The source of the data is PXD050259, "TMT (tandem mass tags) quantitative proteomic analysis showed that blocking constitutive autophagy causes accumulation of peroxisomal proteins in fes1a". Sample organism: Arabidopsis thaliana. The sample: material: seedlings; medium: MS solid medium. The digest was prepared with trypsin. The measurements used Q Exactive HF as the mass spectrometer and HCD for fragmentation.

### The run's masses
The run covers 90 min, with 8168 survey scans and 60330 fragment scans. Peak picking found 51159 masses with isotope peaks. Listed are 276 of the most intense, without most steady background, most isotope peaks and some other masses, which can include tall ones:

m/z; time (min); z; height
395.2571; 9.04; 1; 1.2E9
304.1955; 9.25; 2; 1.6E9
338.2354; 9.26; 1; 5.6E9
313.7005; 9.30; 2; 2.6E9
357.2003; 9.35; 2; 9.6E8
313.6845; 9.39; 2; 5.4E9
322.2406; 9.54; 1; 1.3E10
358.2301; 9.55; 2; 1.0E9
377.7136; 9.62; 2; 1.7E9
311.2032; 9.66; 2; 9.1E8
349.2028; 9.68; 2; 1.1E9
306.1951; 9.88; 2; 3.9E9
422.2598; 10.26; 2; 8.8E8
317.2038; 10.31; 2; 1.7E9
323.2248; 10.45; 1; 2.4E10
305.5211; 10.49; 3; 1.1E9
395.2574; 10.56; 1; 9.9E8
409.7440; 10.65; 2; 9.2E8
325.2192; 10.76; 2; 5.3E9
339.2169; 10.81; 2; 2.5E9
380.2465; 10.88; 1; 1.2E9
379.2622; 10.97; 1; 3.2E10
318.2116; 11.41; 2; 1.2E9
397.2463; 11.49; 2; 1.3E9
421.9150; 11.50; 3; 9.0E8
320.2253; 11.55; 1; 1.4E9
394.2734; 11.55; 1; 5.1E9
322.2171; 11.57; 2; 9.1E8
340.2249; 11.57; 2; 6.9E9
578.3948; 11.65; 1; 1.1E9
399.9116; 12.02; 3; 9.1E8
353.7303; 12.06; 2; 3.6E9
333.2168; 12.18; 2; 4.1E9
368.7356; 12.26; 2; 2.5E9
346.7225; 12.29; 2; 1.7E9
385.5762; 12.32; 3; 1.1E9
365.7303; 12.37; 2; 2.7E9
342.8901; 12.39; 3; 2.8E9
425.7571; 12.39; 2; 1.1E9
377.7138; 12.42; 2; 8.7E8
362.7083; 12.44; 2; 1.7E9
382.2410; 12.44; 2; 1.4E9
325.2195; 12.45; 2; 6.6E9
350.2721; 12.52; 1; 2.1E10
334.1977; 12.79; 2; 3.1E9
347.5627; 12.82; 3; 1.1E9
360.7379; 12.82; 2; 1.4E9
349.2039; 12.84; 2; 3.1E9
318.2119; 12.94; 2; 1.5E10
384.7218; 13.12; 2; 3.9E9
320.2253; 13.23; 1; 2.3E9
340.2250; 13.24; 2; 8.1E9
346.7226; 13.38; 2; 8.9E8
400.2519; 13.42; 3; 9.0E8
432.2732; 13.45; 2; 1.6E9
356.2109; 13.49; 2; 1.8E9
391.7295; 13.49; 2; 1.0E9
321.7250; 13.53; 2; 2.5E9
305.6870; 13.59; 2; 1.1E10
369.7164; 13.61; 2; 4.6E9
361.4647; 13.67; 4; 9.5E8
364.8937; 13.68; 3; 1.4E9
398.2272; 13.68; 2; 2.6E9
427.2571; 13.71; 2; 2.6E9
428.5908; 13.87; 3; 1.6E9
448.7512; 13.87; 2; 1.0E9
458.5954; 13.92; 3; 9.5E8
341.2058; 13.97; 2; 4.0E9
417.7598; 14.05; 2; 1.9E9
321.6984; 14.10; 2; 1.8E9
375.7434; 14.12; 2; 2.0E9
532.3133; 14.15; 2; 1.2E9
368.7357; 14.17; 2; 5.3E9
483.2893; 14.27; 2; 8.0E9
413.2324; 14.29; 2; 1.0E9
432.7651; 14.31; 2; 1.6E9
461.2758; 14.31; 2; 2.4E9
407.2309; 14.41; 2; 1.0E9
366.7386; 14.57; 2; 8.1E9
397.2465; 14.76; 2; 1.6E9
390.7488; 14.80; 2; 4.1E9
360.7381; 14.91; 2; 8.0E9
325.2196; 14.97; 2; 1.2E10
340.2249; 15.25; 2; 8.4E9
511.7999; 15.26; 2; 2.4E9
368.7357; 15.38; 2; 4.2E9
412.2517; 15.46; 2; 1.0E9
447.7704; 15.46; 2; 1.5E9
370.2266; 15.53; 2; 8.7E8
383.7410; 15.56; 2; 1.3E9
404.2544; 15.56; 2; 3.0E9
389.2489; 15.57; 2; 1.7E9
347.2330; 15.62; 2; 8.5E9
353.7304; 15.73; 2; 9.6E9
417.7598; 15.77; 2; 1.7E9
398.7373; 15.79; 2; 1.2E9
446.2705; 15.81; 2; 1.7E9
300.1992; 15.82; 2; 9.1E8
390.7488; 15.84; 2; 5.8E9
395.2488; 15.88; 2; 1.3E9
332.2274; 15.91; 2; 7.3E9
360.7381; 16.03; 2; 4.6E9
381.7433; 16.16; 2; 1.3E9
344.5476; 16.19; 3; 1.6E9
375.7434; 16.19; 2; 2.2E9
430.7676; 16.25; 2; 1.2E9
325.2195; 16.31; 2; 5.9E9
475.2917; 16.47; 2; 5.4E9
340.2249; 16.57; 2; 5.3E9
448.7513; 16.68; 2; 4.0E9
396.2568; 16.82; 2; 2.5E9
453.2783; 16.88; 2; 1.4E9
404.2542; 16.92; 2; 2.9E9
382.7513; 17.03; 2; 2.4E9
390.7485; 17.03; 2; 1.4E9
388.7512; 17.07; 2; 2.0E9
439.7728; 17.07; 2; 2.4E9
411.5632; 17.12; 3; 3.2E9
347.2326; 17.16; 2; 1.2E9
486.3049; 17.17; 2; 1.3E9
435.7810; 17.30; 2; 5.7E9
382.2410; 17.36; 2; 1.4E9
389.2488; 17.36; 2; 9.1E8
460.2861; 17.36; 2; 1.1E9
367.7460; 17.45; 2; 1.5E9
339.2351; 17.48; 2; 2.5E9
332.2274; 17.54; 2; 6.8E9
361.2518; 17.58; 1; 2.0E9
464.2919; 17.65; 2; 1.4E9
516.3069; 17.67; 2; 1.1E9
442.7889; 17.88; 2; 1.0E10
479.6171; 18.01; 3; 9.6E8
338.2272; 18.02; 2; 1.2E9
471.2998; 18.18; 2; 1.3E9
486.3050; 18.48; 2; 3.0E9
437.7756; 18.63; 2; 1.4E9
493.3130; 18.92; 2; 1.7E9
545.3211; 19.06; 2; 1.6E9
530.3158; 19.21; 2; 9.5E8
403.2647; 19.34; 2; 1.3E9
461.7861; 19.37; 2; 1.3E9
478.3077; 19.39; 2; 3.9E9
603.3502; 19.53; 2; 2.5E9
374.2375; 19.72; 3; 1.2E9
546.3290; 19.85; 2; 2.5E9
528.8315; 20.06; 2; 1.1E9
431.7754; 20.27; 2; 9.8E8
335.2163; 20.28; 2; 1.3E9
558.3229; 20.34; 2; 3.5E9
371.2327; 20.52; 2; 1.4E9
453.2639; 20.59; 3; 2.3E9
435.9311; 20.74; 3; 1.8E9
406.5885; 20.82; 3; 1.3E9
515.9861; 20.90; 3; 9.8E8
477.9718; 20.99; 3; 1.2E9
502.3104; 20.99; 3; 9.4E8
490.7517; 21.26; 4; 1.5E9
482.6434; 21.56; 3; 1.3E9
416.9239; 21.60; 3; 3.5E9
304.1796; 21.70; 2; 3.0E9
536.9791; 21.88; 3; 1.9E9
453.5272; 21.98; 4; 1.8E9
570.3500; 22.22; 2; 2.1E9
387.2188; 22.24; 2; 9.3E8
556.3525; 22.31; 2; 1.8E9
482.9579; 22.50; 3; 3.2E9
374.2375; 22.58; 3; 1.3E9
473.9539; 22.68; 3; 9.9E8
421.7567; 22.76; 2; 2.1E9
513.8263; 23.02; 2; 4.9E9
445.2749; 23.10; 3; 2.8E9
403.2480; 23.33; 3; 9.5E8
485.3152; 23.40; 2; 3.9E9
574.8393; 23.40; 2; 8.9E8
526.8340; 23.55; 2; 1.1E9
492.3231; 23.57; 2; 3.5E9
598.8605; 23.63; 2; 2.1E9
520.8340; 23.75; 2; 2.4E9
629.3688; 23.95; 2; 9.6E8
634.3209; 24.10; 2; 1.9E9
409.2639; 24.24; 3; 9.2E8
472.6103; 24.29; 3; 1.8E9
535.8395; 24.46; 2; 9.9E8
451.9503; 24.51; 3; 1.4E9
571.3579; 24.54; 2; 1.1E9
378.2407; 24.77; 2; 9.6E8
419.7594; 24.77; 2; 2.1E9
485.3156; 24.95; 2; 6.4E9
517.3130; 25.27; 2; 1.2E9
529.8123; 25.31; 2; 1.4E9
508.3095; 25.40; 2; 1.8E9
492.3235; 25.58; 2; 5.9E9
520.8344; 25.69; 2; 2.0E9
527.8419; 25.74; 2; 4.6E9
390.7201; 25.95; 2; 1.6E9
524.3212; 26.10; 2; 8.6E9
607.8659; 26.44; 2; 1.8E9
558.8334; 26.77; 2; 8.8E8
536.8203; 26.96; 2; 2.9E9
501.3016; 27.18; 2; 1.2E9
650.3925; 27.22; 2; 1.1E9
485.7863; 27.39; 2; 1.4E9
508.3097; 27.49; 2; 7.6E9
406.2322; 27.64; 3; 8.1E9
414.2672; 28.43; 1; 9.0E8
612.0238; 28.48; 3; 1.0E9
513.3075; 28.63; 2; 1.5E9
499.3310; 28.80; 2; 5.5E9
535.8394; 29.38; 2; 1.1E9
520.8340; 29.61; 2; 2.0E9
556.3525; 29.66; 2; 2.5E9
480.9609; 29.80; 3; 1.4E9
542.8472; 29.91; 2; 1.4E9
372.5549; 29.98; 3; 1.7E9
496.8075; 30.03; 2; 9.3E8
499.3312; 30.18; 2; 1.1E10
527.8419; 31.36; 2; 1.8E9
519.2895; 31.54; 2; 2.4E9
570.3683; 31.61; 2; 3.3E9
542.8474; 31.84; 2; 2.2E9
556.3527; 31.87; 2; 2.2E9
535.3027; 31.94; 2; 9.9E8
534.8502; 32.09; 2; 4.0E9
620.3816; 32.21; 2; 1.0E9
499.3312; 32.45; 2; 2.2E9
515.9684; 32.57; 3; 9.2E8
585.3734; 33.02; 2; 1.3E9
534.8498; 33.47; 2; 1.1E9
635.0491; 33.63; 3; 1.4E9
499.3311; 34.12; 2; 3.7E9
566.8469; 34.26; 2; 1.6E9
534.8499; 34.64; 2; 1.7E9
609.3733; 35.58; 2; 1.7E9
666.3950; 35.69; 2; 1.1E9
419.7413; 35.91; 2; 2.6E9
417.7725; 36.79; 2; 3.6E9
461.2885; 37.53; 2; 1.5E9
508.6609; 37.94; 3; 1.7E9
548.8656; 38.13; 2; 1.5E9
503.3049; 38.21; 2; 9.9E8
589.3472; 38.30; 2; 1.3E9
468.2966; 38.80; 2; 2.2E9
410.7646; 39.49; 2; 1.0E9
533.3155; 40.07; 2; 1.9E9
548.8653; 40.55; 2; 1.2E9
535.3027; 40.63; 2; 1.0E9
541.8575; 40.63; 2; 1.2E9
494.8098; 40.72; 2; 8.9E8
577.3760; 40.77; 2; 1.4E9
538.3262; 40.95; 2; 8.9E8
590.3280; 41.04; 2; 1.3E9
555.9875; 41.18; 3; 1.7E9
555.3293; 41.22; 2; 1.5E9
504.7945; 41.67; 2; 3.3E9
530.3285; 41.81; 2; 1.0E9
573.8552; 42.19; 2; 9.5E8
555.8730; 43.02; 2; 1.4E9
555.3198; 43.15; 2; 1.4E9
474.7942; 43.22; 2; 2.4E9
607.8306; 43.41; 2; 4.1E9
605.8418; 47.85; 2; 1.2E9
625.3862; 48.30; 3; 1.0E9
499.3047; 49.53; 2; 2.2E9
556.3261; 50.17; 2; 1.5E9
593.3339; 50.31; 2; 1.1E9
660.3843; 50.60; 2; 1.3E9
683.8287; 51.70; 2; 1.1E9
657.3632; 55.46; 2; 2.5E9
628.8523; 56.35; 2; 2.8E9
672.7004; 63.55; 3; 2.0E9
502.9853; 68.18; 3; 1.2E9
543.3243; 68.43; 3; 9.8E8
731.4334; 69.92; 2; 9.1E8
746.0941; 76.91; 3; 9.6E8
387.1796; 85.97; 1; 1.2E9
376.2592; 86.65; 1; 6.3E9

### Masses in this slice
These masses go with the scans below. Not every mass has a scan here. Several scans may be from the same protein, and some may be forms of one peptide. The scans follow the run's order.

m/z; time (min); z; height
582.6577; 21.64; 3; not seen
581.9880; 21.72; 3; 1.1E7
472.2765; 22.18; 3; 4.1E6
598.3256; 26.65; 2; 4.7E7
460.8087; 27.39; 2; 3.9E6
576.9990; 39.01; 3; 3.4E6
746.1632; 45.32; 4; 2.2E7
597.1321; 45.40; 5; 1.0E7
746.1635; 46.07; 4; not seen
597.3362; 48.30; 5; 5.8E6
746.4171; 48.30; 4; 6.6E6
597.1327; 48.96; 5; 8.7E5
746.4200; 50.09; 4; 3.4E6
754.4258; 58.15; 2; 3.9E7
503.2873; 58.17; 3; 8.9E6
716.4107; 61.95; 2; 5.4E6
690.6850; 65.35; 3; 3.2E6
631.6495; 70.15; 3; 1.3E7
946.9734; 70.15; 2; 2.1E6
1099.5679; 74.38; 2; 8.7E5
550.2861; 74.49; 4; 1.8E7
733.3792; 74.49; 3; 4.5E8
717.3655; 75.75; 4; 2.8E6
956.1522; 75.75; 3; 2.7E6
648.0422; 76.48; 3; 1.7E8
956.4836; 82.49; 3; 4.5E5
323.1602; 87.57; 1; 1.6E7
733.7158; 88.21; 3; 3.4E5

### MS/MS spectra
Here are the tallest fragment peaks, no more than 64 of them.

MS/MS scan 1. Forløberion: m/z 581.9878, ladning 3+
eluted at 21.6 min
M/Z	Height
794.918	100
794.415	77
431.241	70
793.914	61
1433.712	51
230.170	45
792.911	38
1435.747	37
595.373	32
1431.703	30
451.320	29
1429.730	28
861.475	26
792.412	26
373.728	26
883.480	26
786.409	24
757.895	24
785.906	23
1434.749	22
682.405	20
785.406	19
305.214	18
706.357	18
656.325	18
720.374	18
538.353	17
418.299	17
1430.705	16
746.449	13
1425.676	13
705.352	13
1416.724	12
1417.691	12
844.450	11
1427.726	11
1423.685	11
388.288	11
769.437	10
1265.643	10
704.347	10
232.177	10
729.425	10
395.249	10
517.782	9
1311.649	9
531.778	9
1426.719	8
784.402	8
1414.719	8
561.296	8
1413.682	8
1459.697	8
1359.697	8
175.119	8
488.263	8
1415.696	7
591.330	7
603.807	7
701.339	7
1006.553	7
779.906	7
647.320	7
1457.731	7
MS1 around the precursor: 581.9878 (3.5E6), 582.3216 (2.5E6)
Interpreted peaks: 431.241 b5++; 595.373 y3; 451.320 y1; 861.475 b5; 373.728 b4++; 883.480 y6; 682.405 y4; 305.214 intact tag; 538.353 y2; 418.299 b1; 746.449 b4; 844.450 b5-NH3; 769.437 y5; 729.425 b4-NH3; 531.778 b7++; 488.263 b6++; 603.807 b9++; 647.320 b10++
Likeliest peptide: [+304.2071]-LRGDDNSSGSK[+304.2071] (prob. 99%)
From: Uncharacterized protein AT4g13220 (F17N18.110, Q9SVQ5)

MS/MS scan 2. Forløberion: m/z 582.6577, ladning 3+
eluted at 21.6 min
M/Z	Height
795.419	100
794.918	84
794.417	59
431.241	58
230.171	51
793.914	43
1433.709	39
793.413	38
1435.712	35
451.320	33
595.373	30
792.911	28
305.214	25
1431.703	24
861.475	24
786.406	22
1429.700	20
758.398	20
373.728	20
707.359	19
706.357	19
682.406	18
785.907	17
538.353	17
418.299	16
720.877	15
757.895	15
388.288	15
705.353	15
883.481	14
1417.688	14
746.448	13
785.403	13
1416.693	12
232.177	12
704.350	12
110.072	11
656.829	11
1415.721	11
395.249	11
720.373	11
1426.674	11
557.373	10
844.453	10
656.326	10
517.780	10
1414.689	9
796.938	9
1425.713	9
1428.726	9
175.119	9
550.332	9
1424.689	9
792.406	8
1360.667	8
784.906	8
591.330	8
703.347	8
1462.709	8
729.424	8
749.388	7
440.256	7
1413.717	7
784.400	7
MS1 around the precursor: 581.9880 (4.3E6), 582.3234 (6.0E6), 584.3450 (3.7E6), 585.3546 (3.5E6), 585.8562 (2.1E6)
Interpreted peaks: 431.241 b5++; 451.320 y1; 595.373 y3; 305.214 intact tag; 861.475 b5; 373.728 b4++; 682.406 y4; 538.353 y2; 418.299 b1; 883.481 y6; 746.448 b4; 557.373 b2-NH3; 844.453 b5-NH3; 729.424 b4-NH3
Likeliest peptide: [+304.2071]-LRGDDNSSGSK[+304.2071] at M+2 (prob. 99%)
From: Uncharacterized protein AT4g13220 (F17N18.110, Q9SVQ5)

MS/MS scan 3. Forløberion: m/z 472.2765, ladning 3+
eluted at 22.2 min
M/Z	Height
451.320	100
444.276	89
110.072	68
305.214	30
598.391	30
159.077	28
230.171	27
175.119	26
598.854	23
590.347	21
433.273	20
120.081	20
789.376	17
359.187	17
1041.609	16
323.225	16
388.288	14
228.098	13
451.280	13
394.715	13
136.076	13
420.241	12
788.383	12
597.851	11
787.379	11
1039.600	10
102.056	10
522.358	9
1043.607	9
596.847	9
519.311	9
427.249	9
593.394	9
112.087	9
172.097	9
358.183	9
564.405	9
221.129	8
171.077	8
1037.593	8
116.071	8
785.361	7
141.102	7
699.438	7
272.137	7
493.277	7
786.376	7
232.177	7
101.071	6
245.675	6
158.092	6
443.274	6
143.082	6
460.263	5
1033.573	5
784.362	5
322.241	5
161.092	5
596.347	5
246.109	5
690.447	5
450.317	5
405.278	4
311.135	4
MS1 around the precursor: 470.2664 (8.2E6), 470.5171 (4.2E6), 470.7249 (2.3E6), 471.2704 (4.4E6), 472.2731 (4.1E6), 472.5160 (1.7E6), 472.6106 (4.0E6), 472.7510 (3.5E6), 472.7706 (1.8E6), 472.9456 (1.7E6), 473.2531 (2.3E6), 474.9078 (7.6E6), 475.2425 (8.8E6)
Interpreted peaks: no assignments
Likeliest peptide: no reliable match

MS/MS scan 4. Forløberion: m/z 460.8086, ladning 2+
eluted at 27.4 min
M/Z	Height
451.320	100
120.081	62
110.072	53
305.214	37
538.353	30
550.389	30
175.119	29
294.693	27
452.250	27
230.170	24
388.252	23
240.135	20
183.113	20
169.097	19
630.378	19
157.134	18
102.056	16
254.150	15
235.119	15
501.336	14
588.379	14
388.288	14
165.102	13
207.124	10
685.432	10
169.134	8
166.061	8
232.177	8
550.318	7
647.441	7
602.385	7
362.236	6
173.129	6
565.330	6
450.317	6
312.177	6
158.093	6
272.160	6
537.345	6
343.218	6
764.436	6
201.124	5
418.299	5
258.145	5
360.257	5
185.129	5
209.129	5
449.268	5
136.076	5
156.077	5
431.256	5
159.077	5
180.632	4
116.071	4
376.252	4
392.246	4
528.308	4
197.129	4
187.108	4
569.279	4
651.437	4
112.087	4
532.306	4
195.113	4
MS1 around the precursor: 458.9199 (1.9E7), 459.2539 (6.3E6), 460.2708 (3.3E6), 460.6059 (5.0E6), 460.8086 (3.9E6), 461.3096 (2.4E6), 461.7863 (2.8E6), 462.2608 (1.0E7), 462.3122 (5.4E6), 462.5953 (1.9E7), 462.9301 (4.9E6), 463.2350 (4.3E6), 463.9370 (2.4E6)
Interpreted peaks: no assignments
Likeliest peptide: no peptide assigned

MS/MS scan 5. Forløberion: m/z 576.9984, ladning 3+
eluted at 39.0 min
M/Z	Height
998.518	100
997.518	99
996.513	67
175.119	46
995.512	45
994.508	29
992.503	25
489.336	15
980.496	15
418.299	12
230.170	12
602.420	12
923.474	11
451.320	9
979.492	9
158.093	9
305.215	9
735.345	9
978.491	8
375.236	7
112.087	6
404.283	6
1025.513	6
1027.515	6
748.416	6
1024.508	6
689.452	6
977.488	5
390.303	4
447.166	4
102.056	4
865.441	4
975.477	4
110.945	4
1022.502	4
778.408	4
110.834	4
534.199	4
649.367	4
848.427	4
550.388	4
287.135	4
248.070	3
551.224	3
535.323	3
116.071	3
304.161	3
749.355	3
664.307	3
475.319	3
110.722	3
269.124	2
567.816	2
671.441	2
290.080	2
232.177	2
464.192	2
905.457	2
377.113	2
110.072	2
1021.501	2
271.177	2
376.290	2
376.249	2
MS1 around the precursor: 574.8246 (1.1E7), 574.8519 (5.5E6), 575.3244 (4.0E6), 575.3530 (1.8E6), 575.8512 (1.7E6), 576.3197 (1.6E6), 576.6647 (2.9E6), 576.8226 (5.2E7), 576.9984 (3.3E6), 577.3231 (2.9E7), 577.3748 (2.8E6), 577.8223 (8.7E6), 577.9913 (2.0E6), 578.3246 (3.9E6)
Interpreted peaks: 451.320 y1; 305.215 intact tag; 748.416 b5; 102.056 imm(E); 550.388 y2; 475.319 b2; 376.249 b1
Likeliest peptide: [+304.2071]-AVSEGM[+15.9949]VGQVK[+304.2071] (prob. 70%)
From: RuvB-like helicase (AT9943_LOCUS23344, A0A7G2FL66), if the peptide is right
Probably co-isolated: [+304.2071]-LAISC[+57.0215]ER, 2+, precursor 576.82. Ions: 175.119 y1; 304.161 y2; 464.192 y3; 489.336 b2; 551.224 y4; 602.420 b3; 664.307 y5; 689.452 b4; 735.345 y6

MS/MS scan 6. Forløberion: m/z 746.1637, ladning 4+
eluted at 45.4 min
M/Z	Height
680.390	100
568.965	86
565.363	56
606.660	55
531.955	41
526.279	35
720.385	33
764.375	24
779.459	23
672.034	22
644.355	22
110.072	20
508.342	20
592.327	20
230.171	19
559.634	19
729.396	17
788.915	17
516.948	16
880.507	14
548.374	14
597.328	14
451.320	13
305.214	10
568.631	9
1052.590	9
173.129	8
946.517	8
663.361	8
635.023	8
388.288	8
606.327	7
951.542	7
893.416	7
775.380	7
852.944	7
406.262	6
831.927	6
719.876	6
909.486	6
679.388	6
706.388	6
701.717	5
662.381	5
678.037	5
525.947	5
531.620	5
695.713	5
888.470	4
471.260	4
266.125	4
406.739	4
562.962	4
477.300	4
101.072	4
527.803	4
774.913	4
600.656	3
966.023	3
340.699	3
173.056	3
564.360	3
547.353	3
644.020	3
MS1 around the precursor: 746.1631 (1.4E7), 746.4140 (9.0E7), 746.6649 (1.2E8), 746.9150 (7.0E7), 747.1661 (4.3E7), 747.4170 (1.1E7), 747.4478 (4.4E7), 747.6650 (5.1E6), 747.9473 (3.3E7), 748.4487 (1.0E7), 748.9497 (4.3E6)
Interpreted peaks: 568.965 b11+++; 565.363 y3; 606.660 b12+++; 526.279 b10+++; 720.385 b9++; 764.375 b5; 644.355 b13+++; 110.072 imm(H); 508.342 y2; 592.327 b3; 788.915 b10++; 451.320 y1; 305.214 intact tag; 893.416 b6; 852.944 b11++; 406.262 b1; 909.486 b12++; 701.717 b15+++; 662.381 y4-NH3; 678.037 b14+++; 266.125 int. HQ; 477.300 b2; 101.072 imm(Q); 966.023 b13++; 173.056 int. DG; 547.353 y3-H2O
Likeliest peptide: [+304.2071]-TADGDEGGK[+304.2071]HQLITATVNGGK[+304.2071] (prob. 90%)
From: Oxygen-evolving enhancer protein 2-1, chloroplastic (PSBP1, Q42029) (or a close relative)

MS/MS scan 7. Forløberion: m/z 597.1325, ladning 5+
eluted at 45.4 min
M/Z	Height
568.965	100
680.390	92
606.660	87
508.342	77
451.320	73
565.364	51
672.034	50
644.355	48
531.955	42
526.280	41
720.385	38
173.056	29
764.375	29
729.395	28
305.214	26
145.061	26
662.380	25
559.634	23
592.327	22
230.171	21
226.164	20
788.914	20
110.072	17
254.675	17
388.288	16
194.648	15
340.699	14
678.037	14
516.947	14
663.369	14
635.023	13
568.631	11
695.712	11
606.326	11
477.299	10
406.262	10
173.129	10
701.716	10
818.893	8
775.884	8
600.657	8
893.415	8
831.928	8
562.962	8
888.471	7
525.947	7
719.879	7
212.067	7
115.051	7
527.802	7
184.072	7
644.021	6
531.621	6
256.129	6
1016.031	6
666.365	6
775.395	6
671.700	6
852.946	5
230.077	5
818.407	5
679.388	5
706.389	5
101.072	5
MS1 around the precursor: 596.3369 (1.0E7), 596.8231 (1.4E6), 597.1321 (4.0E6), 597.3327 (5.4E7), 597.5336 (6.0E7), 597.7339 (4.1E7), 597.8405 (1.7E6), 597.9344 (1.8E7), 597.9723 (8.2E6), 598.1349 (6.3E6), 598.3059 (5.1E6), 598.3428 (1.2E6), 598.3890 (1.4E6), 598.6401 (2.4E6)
Same neutral mass as scan 6, in a different charge state and at about the same time. Recurring here: scan 6's b11+++, b12+++, b13+++, b14+++, b15+++, y1, y2 and y3.
Interpreted peaks: 568.965 b11+++; 606.660 b12+++; 508.342 y2; 451.320 y1; 565.364 y3; 644.355 b13+++; 526.280 b10+++; 720.385 b9++; 173.056 int. DG; 764.375 b5; 305.214 intact tag; 145.061 int. DG-CO; 662.380 y4-NH3; 592.327 b3; 226.164 y1++; 788.914 b10++; 110.072 imm(H); 254.675 y2++; 678.037 b14+++; 477.299 b2; 406.262 b1; 701.716 b15+++; 893.415 b6; 115.051 int. GG; 852.946 b11++; 101.072 imm(Q)
Likeliest peptide: [+304.2071]-TADGDEGGK[+304.2071]HQLITATVNGGK[+304.2071] (prob. 99%)
From: Oxygen-evolving enhancer protein 2-1, chloroplastic (PSBP1, Q42029) (or a close relative)

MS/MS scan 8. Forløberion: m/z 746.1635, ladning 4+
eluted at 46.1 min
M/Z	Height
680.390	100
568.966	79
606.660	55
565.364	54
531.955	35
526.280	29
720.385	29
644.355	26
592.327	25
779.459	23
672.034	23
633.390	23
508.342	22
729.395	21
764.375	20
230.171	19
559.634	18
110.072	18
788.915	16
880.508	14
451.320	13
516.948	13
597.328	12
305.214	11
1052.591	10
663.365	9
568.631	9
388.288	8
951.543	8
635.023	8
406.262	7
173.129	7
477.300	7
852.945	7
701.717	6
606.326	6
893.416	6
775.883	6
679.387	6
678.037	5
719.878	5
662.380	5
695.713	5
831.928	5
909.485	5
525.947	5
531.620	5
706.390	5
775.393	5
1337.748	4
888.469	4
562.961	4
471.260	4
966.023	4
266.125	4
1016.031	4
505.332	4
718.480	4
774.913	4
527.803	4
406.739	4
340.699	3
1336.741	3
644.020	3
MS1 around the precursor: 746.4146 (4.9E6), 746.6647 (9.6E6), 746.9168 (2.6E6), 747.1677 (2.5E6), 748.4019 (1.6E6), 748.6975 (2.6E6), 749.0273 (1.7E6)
Same precursor as scan 6. Recurring here: scan 6's b12+++, b13++, b13+++, b14+++, b15+++, y1, y2 and y3.
Interpreted peaks: 568.966 b11+++; 606.660 b12+++; 565.364 y3; 526.280 b10+++; 720.385 b9++; 644.355 b13+++; 592.327 b3; 508.342 y2; 764.375 b5; 110.072 imm(H); 788.915 b10++; 451.320 y1; 305.214 intact tag; 406.262 b1; 477.300 b2; 852.945 b11++; 701.717 b15+++; 893.416 b6; 678.037 b14+++; 662.380 y4-NH3; 909.485 b12++; 966.023 b13++; 266.125 int. HQ
Likeliest peptide: [+304.2071]-TADGDEGGK[+304.2071]HQLITATVNGGK[+304.2071] (prob. 90%)
From: Oxygen-evolving enhancer protein 2-1, chloroplastic (PSBP1, Q42029) (or a close relative)

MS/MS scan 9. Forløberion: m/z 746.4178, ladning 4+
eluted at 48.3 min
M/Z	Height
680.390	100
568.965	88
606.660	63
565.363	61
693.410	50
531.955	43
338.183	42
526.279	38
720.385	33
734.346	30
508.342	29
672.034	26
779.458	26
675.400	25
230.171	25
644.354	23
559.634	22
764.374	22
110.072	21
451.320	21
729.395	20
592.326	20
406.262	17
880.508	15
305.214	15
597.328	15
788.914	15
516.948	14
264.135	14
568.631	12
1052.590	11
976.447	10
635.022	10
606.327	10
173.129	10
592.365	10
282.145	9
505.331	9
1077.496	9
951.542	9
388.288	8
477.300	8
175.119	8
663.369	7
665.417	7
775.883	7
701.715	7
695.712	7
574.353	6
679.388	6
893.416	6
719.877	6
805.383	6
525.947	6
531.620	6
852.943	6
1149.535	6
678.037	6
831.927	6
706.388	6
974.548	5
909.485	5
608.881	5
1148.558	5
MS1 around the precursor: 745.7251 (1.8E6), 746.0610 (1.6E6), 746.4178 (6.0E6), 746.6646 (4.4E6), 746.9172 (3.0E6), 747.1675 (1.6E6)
Against scan 7, the neutral mass is about 1.02 Da heavier. The peaks in common include that scan's b11+++, b12+++, b13+++, b14+++, b15+++, y1, y2 and y3.
Interpreted peaks: 680.390 y4; 568.965 b11+++; 606.660 b12+++; 565.363 y3; 526.279 b10+++; 720.385 b9++; 508.342 y2; 779.458 y5; 644.354 b13+++; 764.374 b5; 110.072 imm(H); 451.320 y1; 592.326 b3; 406.262 b1; 880.508 y6; 305.214 intact tag; 788.914 b10++; 1052.590 y8; 951.542 y7; 477.300 b2; 663.369 y4-NH3; 701.715 b15+++; 893.416 b6; 852.943 b11++; 678.037 b14+++; 909.485 b12++
Likeliest peptide: [+304.2071]-TADGDEGGK[+304.2071]HQLITATVN[+0.9840]GGK[+304.2071] (prob. 99%)
From: Oxygen-evolving enhancer protein 2-1, chloroplastic (PSBP1, Q42029) (or a close relative)

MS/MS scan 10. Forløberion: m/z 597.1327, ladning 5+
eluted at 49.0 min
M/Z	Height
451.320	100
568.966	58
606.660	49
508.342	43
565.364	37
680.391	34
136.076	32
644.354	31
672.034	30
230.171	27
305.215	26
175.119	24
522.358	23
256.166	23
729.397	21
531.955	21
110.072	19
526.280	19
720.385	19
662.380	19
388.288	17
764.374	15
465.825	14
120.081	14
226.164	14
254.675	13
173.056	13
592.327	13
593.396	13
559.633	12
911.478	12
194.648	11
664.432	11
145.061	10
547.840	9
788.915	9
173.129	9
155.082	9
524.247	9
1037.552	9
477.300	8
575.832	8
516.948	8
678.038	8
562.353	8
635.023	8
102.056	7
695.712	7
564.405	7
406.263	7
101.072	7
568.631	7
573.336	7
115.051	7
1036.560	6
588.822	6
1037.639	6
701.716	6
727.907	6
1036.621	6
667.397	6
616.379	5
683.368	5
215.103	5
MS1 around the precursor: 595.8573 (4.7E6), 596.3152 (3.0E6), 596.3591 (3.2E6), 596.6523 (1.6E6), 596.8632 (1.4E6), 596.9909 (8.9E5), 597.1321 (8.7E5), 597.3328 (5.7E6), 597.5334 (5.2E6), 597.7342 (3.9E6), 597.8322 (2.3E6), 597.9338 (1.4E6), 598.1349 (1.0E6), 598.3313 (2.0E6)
The same precursor as scan 7, but 4 min later. Shared peaks include that scan's b13+++, b14+++, b15+++, y1, y1++, y2, y2++ and y3.
Interpreted peaks: 451.320 y1; 568.966 b11+++; 606.660 b12+++; 508.342 y2; 565.364 y3; 644.354 b13+++; 305.215 intact tag; 110.072 imm(H); 526.280 b10+++; 720.385 b9++; 662.380 y4-NH3; 764.374 b5; 226.164 y1++; 254.675 y2++; 173.056 int. DG; 592.327 b3; 145.061 int. DG-CO; 788.915 b10++; 477.300 b2; 678.038 b14+++; 102.056 imm(E); 406.263 b1; 101.072 imm(Q); 115.051 int. GG; 701.716 b15+++
Likeliest peptide: [+304.2071]-TADGDEGGK[+304.2071]HQLITATVNGGK[+304.2071] (prob. 99%)
From: Oxygen-evolving enhancer protein 2-1, chloroplastic (PSBP1, Q42029) (or a close relative)

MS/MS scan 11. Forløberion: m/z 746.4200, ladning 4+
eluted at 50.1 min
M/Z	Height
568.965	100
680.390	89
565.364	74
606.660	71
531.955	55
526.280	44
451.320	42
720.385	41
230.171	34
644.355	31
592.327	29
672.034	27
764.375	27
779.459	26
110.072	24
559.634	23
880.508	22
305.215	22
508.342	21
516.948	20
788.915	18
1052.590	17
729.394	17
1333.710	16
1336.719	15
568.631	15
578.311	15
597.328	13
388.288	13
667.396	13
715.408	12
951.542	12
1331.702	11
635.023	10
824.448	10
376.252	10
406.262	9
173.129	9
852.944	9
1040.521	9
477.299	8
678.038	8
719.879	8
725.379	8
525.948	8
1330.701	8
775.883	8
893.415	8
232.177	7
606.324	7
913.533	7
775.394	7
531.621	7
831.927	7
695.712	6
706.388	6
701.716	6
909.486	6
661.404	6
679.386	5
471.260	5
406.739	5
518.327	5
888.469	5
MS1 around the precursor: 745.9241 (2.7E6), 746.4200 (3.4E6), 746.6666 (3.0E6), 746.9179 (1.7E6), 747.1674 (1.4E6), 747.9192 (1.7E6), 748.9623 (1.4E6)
Same precursor as scan 9, but 2 min later. Recurring here: scan 9's y1, y2, y3, y4, y5, y6, y7 and y8.
Interpreted peaks: 568.965 b11+++; 680.390 y4; 565.364 y3; 606.660 b12+++; 526.280 b10+++; 451.320 y1; 720.385 b9++; 644.355 b13+++; 592.327 b3; 764.375 b5; 779.459 y5; 110.072 imm(H); 880.508 y6; 305.215 intact tag; 508.342 y2; 788.915 b10++; 1052.590 y8; 951.542 y7; 406.262 b1; 852.944 b11++; 477.299 b2; 678.038 b14+++; 893.415 b6; 701.716 b15+++; 909.486 b12++
Likeliest peptide: [+304.2071]-TADGDEGGK[+304.2071]HQLITATVN[+0.9840]GGK[+304.2071] (prob. 90%)
From: Oxygen-evolving enhancer protein 2-1, chloroplastic (PSBP1, Q42029) (or a close relative)

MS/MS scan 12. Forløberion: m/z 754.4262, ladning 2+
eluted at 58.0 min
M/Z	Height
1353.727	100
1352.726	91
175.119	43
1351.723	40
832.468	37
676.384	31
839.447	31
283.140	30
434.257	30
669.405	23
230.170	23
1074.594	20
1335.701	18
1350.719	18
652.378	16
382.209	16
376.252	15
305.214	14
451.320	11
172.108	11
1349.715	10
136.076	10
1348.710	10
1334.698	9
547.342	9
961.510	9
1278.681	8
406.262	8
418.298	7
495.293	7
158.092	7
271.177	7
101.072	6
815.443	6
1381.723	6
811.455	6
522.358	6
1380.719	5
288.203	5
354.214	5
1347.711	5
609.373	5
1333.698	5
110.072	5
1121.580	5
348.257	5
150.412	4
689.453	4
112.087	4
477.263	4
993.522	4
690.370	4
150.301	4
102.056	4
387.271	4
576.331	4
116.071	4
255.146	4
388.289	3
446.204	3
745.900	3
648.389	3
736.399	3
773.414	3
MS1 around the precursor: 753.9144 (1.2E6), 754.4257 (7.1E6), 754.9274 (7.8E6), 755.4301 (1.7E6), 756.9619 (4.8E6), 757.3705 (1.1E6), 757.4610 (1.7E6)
Interpreted peaks: 175.119 y1; 832.468 y7; 676.384 b3; 839.447 b4; 283.140 int. PGQ; 434.257 b1; 669.405 y6; 1074.594 y9; 652.378 y6-NH3; 382.209 int. PGQV; 305.214 intact tag; 136.076 imm(Y); 547.342 b2; 961.510 y8; 406.262 a1; 495.293 int. PGQVL; 158.092 y1-NH3; 271.177 y2-NH3; 101.072 imm(Q); 815.443 y7-NH3; 811.455 a4; 288.203 y2; 1121.580 b7; 112.087 imm(R-NH3); 993.522 b6; 102.056 imm(E); 387.271 y3; 446.204 int. YPGQ; 648.389 a3
Likeliest peptide: [+304.2071]-EIEYPGQVLR (prob. 99%)
From: Oxygen-evolving enhancer protein 2-1, chloroplastic (PSBP1, Q42029)

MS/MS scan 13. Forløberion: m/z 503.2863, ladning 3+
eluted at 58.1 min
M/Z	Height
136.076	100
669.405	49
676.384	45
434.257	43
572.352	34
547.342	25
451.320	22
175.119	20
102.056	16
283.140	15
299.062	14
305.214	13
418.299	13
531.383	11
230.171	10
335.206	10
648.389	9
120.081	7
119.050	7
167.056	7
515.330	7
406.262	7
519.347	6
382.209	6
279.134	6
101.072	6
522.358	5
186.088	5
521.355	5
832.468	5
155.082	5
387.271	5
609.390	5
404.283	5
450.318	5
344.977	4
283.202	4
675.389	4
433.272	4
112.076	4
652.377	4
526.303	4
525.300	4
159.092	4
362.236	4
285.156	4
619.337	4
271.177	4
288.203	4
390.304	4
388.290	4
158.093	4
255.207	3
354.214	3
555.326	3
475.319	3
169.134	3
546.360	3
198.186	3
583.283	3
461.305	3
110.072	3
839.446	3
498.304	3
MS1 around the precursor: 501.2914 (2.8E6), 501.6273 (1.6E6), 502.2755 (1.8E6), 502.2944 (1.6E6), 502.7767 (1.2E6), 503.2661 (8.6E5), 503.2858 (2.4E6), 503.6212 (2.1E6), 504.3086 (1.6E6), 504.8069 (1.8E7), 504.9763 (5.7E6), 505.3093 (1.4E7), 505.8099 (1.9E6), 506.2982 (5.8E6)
Same neutral mass as scan 12, in a different charge state and at about the same time. Shared peaks include scan 12's b2, b3, b4, y1, y2, y3, y6 and y7.
Interpreted peaks: 136.076 imm(Y); 669.405 y6; 676.384 b3; 434.257 b1; 572.352 y5; 547.342 b2; 175.119 y1; 102.056 imm(E); 283.140 int. PGQ; 305.214 intact tag; 335.206 y6++; 648.389 a3; 515.330 y4; 406.262 a1; 519.347 a2; 382.209 int. PGQV; 101.072 imm(Q); 186.088 int. GQ; 832.468 y7; 155.082 int. PG; 387.271 y3; 652.377 y6-NH3; 285.156 int. GQV; 271.177 y2-NH3; 288.203 y2; 158.093 y1-NH3; 555.326 y5-NH3; 839.446 b4; 498.304 y4-NH3
Likeliest peptide: [+304.2071]-EIEYPGQVLR (prob. 99%)
From: Oxygen-evolving enhancer protein 2-1, chloroplastic (PSBP1, Q42029)

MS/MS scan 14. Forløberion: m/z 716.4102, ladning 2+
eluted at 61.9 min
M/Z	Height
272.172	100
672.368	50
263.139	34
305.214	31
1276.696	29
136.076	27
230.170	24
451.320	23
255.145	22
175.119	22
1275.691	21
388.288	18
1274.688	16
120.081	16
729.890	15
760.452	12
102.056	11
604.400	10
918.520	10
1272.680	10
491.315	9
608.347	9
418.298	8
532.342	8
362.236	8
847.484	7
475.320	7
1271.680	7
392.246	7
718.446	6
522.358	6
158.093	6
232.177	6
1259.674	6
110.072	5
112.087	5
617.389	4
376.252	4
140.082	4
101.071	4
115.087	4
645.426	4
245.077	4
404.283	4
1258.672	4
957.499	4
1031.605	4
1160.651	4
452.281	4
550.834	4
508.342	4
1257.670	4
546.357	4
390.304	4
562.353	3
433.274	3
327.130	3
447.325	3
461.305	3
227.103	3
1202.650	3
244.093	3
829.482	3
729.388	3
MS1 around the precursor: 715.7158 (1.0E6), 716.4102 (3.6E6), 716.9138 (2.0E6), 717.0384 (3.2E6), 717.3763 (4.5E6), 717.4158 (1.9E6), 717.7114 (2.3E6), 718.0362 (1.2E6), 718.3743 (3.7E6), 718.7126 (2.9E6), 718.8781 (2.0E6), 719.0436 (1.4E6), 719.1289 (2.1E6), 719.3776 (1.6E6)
Interpreted peaks: 272.172 y2; 672.368 y6; 305.214 intact tag; 255.145 y2-NH3; 175.119 y1; 760.452 b5; 102.056 imm(E); 918.520 b7; 532.342 b3; 362.236 b1; 847.484 b6; 475.320 b2; 158.093 y1-NH3; 112.087 imm(R-NH3); 645.426 b4; 957.499 y9; 1031.605 b8; 1160.651 b9; 447.325 a2
Likeliest peptide: [+304.2071]-GLGLDSALEPR (prob. 99%)
From: RuvB-like helicase (AT9943_LOCUS23344, A0A7G2FL66)

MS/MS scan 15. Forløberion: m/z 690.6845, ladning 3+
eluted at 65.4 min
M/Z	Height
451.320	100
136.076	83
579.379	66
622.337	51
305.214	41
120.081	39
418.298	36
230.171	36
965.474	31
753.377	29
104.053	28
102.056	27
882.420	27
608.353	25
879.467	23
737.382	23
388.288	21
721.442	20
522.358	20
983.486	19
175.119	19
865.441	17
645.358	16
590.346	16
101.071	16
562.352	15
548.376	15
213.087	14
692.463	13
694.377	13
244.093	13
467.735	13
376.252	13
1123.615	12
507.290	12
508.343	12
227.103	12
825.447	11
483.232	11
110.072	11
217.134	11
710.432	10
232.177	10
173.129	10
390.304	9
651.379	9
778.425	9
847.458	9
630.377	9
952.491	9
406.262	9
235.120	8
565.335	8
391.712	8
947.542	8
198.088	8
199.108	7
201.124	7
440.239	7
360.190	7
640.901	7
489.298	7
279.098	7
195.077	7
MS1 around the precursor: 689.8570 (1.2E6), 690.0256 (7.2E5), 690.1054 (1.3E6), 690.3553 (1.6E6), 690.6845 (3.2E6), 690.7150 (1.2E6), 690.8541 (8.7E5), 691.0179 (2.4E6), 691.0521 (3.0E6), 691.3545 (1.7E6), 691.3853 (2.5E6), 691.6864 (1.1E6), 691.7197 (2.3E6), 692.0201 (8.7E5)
Interpreted peaks: 451.320 y1; 136.076 imm(Y); 579.379 y3; 622.337 b3; 305.214 intact tag; 753.377 b4; 104.053 imm(M); 102.056 imm(E); 882.420 b5; 522.358 y2; 562.352 y3-NH3; 825.447 y5; 173.129 int. TV-CO; 406.262 b1; 201.124 int. TV; 489.298 b2-H2O; 279.098 int. YD
Likeliest peptide: [+304.2071]-TTDMETVYDMGAK[+304.2071] (prob. 99%)
From: RuvB-like helicase (AT9943_LOCUS23344, A0A7G2FL66)

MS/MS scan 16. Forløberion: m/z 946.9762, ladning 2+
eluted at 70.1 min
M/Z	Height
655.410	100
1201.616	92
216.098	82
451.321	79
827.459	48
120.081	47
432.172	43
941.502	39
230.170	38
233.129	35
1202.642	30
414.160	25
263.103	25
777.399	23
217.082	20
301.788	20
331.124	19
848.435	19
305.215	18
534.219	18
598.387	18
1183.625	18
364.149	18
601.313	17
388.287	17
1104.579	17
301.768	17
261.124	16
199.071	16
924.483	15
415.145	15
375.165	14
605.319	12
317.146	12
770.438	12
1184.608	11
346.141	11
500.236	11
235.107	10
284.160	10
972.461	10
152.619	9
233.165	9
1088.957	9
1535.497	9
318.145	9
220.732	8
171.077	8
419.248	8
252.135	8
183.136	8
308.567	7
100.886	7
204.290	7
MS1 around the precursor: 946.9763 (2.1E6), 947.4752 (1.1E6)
Interpreted peaks: 655.410 y3; 1201.616 y8; 216.098 b2; 451.321 y1; 827.459 y5; 120.081 imm(F); 432.172 b4; 941.502 y6; 233.129 int. PY-CO; 414.160 b4-H2O; 263.103 int. DF; 217.082 int. TD; 331.124 int. NTD; 305.215 intact tag; 598.387 y2; 364.149 int. TDF; 601.313 y8++; 261.124 int. PY; 199.071 b2-NH3; 924.483 y6-NH3; 415.145 b4-NH3; 375.165 int. PYN; 317.146 b3; 770.438 y4; 346.141 int. TDF-H2O; 235.107 int. DF-CO
Likeliest peptide: TNTDFLPYNGDGFK[+304.2071] (prob. 99%)
From: Oxygen-evolving enhancer protein 2-1, chloroplastic (PSBP1, Q42029)

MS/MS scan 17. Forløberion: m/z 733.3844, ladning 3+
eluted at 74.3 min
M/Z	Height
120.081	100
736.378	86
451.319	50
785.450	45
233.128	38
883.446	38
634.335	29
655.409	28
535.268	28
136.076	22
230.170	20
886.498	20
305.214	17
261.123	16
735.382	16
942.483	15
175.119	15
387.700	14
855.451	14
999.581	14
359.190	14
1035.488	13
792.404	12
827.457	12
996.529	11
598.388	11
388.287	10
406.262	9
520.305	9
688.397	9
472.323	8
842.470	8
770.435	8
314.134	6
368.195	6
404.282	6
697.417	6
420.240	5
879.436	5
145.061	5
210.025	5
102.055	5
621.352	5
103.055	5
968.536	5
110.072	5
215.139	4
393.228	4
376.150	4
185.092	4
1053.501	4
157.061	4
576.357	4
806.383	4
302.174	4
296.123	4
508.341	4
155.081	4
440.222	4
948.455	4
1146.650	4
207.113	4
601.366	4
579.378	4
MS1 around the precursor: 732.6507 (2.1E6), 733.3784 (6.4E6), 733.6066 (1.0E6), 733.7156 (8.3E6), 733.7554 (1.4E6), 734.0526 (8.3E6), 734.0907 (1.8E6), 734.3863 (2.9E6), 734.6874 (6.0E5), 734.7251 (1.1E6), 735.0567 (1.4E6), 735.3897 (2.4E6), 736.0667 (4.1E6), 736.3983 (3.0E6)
Against scan 16, the neutral mass is about 305.19 Da heavier. The peaks in common include scan 16's y1, y2, y3, y4 and y5.
Interpreted peaks: 120.081 imm(F); 736.378 b4; 451.319 y1; 233.128 int. PY-CO; 883.446 b5; 655.409 y3; 136.076 imm(Y); 305.214 intact tag; 261.123 int. PY; 942.483 y6; 855.451 a5; 827.457 y5; 996.529 b6; 598.388 y2; 406.262 b1; 520.305 b2; 770.435 y4; 621.352 b3; 968.536 a6; 376.150 int. PYN[+0.9840]
Likeliest peptide: [+304.2071]-TNTDFLPYN[+0.9840]GDGFK[+304.2071] (prob. 95%)
From: Oxygen-evolving enhancer protein 2-1, chloroplastic (PSBP1, Q42029)

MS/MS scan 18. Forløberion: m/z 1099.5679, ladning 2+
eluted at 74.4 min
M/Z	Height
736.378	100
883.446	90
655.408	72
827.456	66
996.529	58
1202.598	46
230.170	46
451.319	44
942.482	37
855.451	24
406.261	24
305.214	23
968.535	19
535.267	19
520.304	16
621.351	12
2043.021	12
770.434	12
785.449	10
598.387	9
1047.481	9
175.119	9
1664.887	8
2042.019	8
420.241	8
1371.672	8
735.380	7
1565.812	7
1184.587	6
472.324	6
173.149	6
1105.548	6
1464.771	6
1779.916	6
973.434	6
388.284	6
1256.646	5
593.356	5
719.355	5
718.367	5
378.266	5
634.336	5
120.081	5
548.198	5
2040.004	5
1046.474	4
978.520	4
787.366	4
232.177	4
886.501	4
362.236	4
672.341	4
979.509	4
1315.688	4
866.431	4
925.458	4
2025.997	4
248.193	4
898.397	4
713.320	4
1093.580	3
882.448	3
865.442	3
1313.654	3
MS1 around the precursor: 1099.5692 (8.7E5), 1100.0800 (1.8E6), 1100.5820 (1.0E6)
Same neutral mass as scan 17, in a different charge state and at about the same time. Recurring here: scan 17's b5, b6, y1, y2, y3, y4, y5 and y6.
Interpreted peaks: 736.378 b4; 883.446 b5; 655.408 y3; 827.456 y5; 996.529 b6; 1202.598 y8; 451.319 y1; 942.482 y6; 855.451 a5; 406.261 b1; 305.214 intact tag; 968.535 a6; 520.304 b2; 621.351 b3; 770.434 y4; 598.387 y2; 1371.672 b9; 1184.587 y8-H2O; 1105.548 y7; 1256.646 b8; 593.356 a3; 719.355 b4-NH3; 718.367 b4-H2O; 378.266 a1; 120.081 imm(F); 548.198 int. PYN[+0.9840]GD; 978.520 b6-H2O; 979.509 b6-NH3; 1315.688 y9; 925.458 y6-NH3; 1093.580 b7; 865.442 b5-H2O
Likeliest peptide: [+304.2071]-TNTDFLPYN[+0.9840]GDGFK[+304.2071] (prob. 99%)
From: Oxygen-evolving enhancer protein 2-1, chloroplastic (PSBP1, Q42029)

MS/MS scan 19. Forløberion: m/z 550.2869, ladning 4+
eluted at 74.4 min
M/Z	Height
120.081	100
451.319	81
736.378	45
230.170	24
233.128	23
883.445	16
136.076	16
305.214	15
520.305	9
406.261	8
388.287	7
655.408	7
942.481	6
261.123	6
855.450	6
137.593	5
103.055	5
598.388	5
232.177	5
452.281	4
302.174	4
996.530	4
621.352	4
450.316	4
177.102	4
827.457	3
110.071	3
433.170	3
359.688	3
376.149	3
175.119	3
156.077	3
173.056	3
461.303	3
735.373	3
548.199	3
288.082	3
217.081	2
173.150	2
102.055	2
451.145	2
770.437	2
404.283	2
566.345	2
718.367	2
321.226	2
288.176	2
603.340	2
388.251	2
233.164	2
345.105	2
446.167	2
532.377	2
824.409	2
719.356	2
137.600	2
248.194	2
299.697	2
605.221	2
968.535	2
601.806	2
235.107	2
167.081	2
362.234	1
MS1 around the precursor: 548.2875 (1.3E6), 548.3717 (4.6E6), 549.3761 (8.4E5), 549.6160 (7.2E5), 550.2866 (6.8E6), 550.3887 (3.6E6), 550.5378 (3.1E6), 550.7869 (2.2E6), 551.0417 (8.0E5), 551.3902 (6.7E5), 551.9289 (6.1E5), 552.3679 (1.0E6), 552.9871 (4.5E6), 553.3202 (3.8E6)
The same neutral mass as scan 18, in a different charge state and at about the same time. Recurring here: scan 18's b5, b6, y1, y2, y3, y4, y5 and y6.
Interpreted peaks: 120.081 imm(F); 451.319 y1; 736.378 b4; 233.128 int. PY-CO; 883.445 b5; 136.076 imm(Y); 305.214 intact tag; 520.305 b2; 406.261 b1; 655.408 y3; 942.481 y6; 261.123 int. PY; 855.450 a5; 598.388 y2; 996.530 b6; 621.352 b3; 827.457 y5; 433.170 int. PYN[+0.9840]G; 376.149 int. PYN[+0.9840]; 173.056 int. N[+0.9840]G; 548.199 int. PYN[+0.9840]GD; 288.082 int. N[+0.9840]GD; 217.081 int. TD; 451.145 int. YN[+0.9840]GD; 770.437 y4; 718.367 b4-H2O; 603.340 b3-H2O; 345.105 int. N[+0.9840]GDG; 719.356 b4-NH3; 299.697 y2++; 605.221 int. PYN[+0.9840]GDG; 968.535 a6; 601.806 y8++
Likeliest peptide: [+304.2071]-TNTDFLPYN[+0.9840]GDGFK[+304.2071] (prob. 98%)
From: Oxygen-evolving enhancer protein 2-1, chloroplastic (PSBP1, Q42029)

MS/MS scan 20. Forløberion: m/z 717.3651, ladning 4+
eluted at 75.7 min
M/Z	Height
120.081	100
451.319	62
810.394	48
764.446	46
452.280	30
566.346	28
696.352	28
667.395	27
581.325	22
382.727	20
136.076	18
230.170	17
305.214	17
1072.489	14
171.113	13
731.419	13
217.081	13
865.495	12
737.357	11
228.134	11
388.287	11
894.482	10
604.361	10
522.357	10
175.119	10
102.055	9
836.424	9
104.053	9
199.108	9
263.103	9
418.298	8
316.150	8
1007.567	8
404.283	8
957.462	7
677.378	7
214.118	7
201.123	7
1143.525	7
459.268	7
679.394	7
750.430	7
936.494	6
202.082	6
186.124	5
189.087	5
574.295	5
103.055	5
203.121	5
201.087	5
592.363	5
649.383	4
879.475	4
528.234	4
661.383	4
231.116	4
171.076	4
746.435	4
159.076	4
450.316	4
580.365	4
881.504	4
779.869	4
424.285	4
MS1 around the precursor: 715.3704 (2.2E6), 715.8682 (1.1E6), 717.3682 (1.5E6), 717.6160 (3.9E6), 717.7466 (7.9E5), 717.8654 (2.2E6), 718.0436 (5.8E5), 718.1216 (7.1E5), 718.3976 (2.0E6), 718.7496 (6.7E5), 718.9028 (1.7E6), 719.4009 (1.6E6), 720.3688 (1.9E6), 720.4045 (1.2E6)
Interpreted peaks: 120.081 imm(F); 451.319 y1; 810.394 b4; 764.446 y4; 452.280 b1; 566.346 y2; 696.352 b3; 667.395 y3; 581.325 b2; 382.727 y4++; 305.214 intact tag; 1072.489 b6; 171.113 int. TP-CO; 217.081 int. TD; 865.495 y5; 228.134 int. NL; 102.055 imm(E); 104.053 imm(M); 199.108 int. TP; 263.103 int. FD; 957.462 b5; 214.118 int. NV; 201.123 int. VT; 1143.525 b7; 202.082 int. SN; 186.124 int. NV-CO; 189.087 int. TS; 203.121 int. VM-CO; 649.383 y3-H2O; 231.116 int. VM; 171.076 int. TS-H2O; 746.435 y4-H2O; 424.285 a1
Likeliest peptide: [+304.2071]-FEDNFDATSNLNVMVTPTDK[+304.2071] (prob. 99%)
From: Oxygen-evolving enhancer protein 2-1, chloroplastic (PSBP1, Q42029)

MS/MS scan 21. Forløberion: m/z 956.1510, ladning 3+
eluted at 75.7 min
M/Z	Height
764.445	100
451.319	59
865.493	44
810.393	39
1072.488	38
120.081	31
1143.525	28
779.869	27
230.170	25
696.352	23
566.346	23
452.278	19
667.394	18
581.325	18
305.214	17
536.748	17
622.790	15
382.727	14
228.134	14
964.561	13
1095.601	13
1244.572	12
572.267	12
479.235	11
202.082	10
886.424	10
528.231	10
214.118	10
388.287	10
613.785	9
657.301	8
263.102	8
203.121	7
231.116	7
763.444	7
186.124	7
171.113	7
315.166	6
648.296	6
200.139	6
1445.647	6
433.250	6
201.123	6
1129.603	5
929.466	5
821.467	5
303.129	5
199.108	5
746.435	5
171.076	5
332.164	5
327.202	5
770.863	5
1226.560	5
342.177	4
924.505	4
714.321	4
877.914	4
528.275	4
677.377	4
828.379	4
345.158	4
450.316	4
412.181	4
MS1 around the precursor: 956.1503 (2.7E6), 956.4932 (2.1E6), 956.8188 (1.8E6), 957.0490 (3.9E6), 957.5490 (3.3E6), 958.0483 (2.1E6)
Same neutral mass as scan 20, at another charge and at about the same time. The peaks in common include scan 20's b6, b7, y1, y2, y3, y4, y4++ and y5.
Interpreted peaks: 764.445 y4; 451.319 y1; 865.493 y5; 810.393 b4; 1072.488 b6; 120.081 imm(F); 1143.525 b7; 696.352 b3; 566.346 y2; 452.278 b1; 667.394 y3; 581.325 b2; 305.214 intact tag; 382.727 y4++; 228.134 int. NL; 964.561 y6; 1095.601 y7; 1244.572 b8; 202.082 int. SN; 214.118 int. NV; 263.102 int. FD; 203.121 int. VM-CO; 231.116 int. VM; 186.124 int. NV-CO; 171.113 int. TP-CO; 315.166 int. SNL; 200.139 int. NL-CO; 1445.647 b10; 433.250 y5++; 201.123 int. VT; 303.129 int. TSN; 199.108 int. TP; 746.435 y4-H2O; 332.164 int. MVT; 327.202 int. LNV; 1226.560 b8-H2O; 342.177 int. NLN; 345.158 int. NVM
Likeliest peptide: [+304.2071]-FEDNFDATSNLNVMVTPTDK[+304.2071] (prob. 99%)
From: Oxygen-evolving enhancer protein 2-1, chloroplastic (PSBP1, Q42029)

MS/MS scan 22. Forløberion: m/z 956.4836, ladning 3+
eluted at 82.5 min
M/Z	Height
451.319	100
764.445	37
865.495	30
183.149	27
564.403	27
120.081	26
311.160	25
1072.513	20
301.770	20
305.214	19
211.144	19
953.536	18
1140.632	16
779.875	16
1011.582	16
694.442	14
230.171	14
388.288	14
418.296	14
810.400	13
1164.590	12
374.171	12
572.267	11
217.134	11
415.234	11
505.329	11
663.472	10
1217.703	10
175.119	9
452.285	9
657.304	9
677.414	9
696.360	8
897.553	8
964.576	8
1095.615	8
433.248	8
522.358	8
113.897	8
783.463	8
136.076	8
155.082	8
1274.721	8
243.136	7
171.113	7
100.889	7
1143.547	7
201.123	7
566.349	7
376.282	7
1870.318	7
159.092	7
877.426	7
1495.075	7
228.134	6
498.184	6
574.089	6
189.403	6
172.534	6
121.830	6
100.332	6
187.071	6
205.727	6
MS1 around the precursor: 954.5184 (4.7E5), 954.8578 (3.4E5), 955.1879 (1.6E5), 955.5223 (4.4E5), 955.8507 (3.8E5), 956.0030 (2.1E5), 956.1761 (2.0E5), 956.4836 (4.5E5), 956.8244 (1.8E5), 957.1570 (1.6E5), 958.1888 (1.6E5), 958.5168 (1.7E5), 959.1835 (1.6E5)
Interpreted peaks: 451.319 y1; 764.445 y4; 865.495 y5; 120.081 imm(F); 305.214 intact tag; 810.400 b4; 374.171 int. ATSN; 452.285 b1; 696.360 b3; 964.576 y6; 1095.615 y7; 433.248 y5++; 1143.547 b7; 566.349 y2
Likeliest peptide: [+304.2071]-FEDNFDATSNLNVMVTPTDK[+304.2071] at M+1 (prob. 60%); or [+304.2071]-FEDNFDATSNLN[+0.9840]VMVTPTDK[+304.2071] (prob. 30%); or [+304.2071]-FEDNFDATSN[+0.9840]LNVMVTPTDK[+304.2071] (prob. 5%)
From: Oxygen-evolving enhancer protein 2-1, chloroplastic (PSBP1, Q42029)

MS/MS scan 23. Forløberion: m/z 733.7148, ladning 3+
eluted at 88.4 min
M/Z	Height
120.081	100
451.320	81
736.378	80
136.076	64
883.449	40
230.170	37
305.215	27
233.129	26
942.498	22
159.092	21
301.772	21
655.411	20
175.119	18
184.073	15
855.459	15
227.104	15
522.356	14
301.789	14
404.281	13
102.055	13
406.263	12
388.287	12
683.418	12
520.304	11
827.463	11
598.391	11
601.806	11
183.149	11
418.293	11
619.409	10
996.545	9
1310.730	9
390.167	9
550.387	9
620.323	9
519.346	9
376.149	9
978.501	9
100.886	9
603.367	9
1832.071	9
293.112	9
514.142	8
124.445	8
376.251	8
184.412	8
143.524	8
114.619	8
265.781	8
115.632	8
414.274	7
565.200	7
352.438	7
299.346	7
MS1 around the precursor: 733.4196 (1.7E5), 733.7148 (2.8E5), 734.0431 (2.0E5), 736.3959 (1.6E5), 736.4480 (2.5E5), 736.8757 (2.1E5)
Interpreted peaks: 120.081 imm(F); 451.320 y1; 736.378 b4; 136.076 imm(Y); 883.449 b5; 305.215 intact tag; 942.498 y6; 655.411 y3; 855.459 a5; 406.263 b1; 520.304 b2; 827.463 y5; 598.391 y2; 601.806 y8++; 996.545 b6; 376.149 int. PYN[+0.9840]
Likeliest peptide: [+304.2071]-TNTDFLPYN[+0.9840]GDGFK[+304.2071] at M+1 (prob. 90%)
From: Oxygen-evolving enhancer protein 2-1, chloroplastic (PSBP1, Q42029)

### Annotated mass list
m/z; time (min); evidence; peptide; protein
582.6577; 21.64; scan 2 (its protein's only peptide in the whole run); [+304.2071]-LRGDDNSSGSK[+304.2071] at M+2; F17N18.110 (rests on one peptide)
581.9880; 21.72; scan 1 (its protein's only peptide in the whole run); [+304.2071]-LRGDDNSSGSK[+304.2071]; F17N18.110 (rests on one peptide)
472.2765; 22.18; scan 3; unassigned; -
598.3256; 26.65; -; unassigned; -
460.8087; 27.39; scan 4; unassigned; -
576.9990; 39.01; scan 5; [+304.2071]-AVSEGM[+15.9949]VGQVK[+304.2071] (uncertain); RuvB-like helicase (A0A7G2FL66), if the peptide is right
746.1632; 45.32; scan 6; [+304.2071]-TADGDEGGK[+304.2071]HQLITATVNGGK[+304.2071]; PSBP1 (or a close relative)
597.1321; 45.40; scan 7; [+304.2071]-TADGDEGGK[+304.2071]HQLITATVNGGK[+304.2071]; PSBP1 (or a close relative)
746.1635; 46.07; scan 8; [+304.2071]-TADGDEGGK[+304.2071]HQLITATVNGGK[+304.2071]; PSBP1 (or a close relative)
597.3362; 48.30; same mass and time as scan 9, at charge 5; [+304.2071]-TADGDEGGK[+304.2071]HQLITATVN[+0.9840]GGK[+304.2071]; PSBP1 (or a close relative)
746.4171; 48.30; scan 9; [+304.2071]-TADGDEGGK[+304.2071]HQLITATVN[+0.9840]GGK[+304.2071]; PSBP1 (or a close relative)
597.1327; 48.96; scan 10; [+304.2071]-TADGDEGGK[+304.2071]HQLITATVNGGK[+304.2071]; PSBP1 (or a close relative)
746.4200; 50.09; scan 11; [+304.2071]-TADGDEGGK[+304.2071]HQLITATVN[+0.9840]GGK[+304.2071]; PSBP1 (or a close relative)
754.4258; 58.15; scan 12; [+304.2071]-EIEYPGQVLR; PSBP1
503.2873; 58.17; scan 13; [+304.2071]-EIEYPGQVLR; PSBP1
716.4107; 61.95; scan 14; [+304.2071]-GLGLDSALEPR; RuvB-like helicase (A0A7G2FL66)
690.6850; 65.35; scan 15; [+304.2071]-TTDMETVYDMGAK[+304.2071]; RuvB-like helicase (A0A7G2FL66)
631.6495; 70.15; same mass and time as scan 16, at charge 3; TNTDFLPYNGDGFK[+304.2071]; PSBP1
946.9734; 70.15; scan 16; TNTDFLPYNGDGFK[+304.2071]; PSBP1
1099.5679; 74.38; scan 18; [+304.2071]-TNTDFLPYN[+0.9840]GDGFK[+304.2071]; PSBP1
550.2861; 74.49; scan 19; [+304.2071]-TNTDFLPYN[+0.9840]GDGFK[+304.2071]; PSBP1
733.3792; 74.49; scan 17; [+304.2071]-TNTDFLPYN[+0.9840]GDGFK[+304.2071]; PSBP1
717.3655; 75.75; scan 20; [+304.2071]-FEDNFDATSNLNVMVTPTDK[+304.2071]; PSBP1
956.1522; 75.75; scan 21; [+304.2071]-FEDNFDATSNLNVMVTPTDK[+304.2071]; PSBP1
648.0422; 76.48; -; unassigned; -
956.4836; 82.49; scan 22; [+304.2071]-FEDNFDATSNLNVMVTPTDK[+304.2071] at M+1 (uncertain); PSBP1
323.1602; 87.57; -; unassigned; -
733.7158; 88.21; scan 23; [+304.2071]-TNTDFLPYN[+0.9840]GDGFK[+304.2071] at M+1; PSBP1

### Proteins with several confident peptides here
- Scans 6, 7, 8, 9, 10, 11, 12, 13, 16, 17, 18, 19, 20, 21, 22 and 23: 4 peptides of Oxygen-evolving enhancer protein 2-1, chloroplastic (PSBP1, Q42029). These scans cover residues 91-104, 116-145 and 212-232 of its 263 residues. 1 of the peptides could also come from a close relative.
- Scans 14 and 15: 2 peptides of RuvB-like helicase (AT9943_LOCUS23344, A0A7G2FL66). These scans cover residues 26-36 and 139-151 of its 570 residues. Scan 5 may belong here too.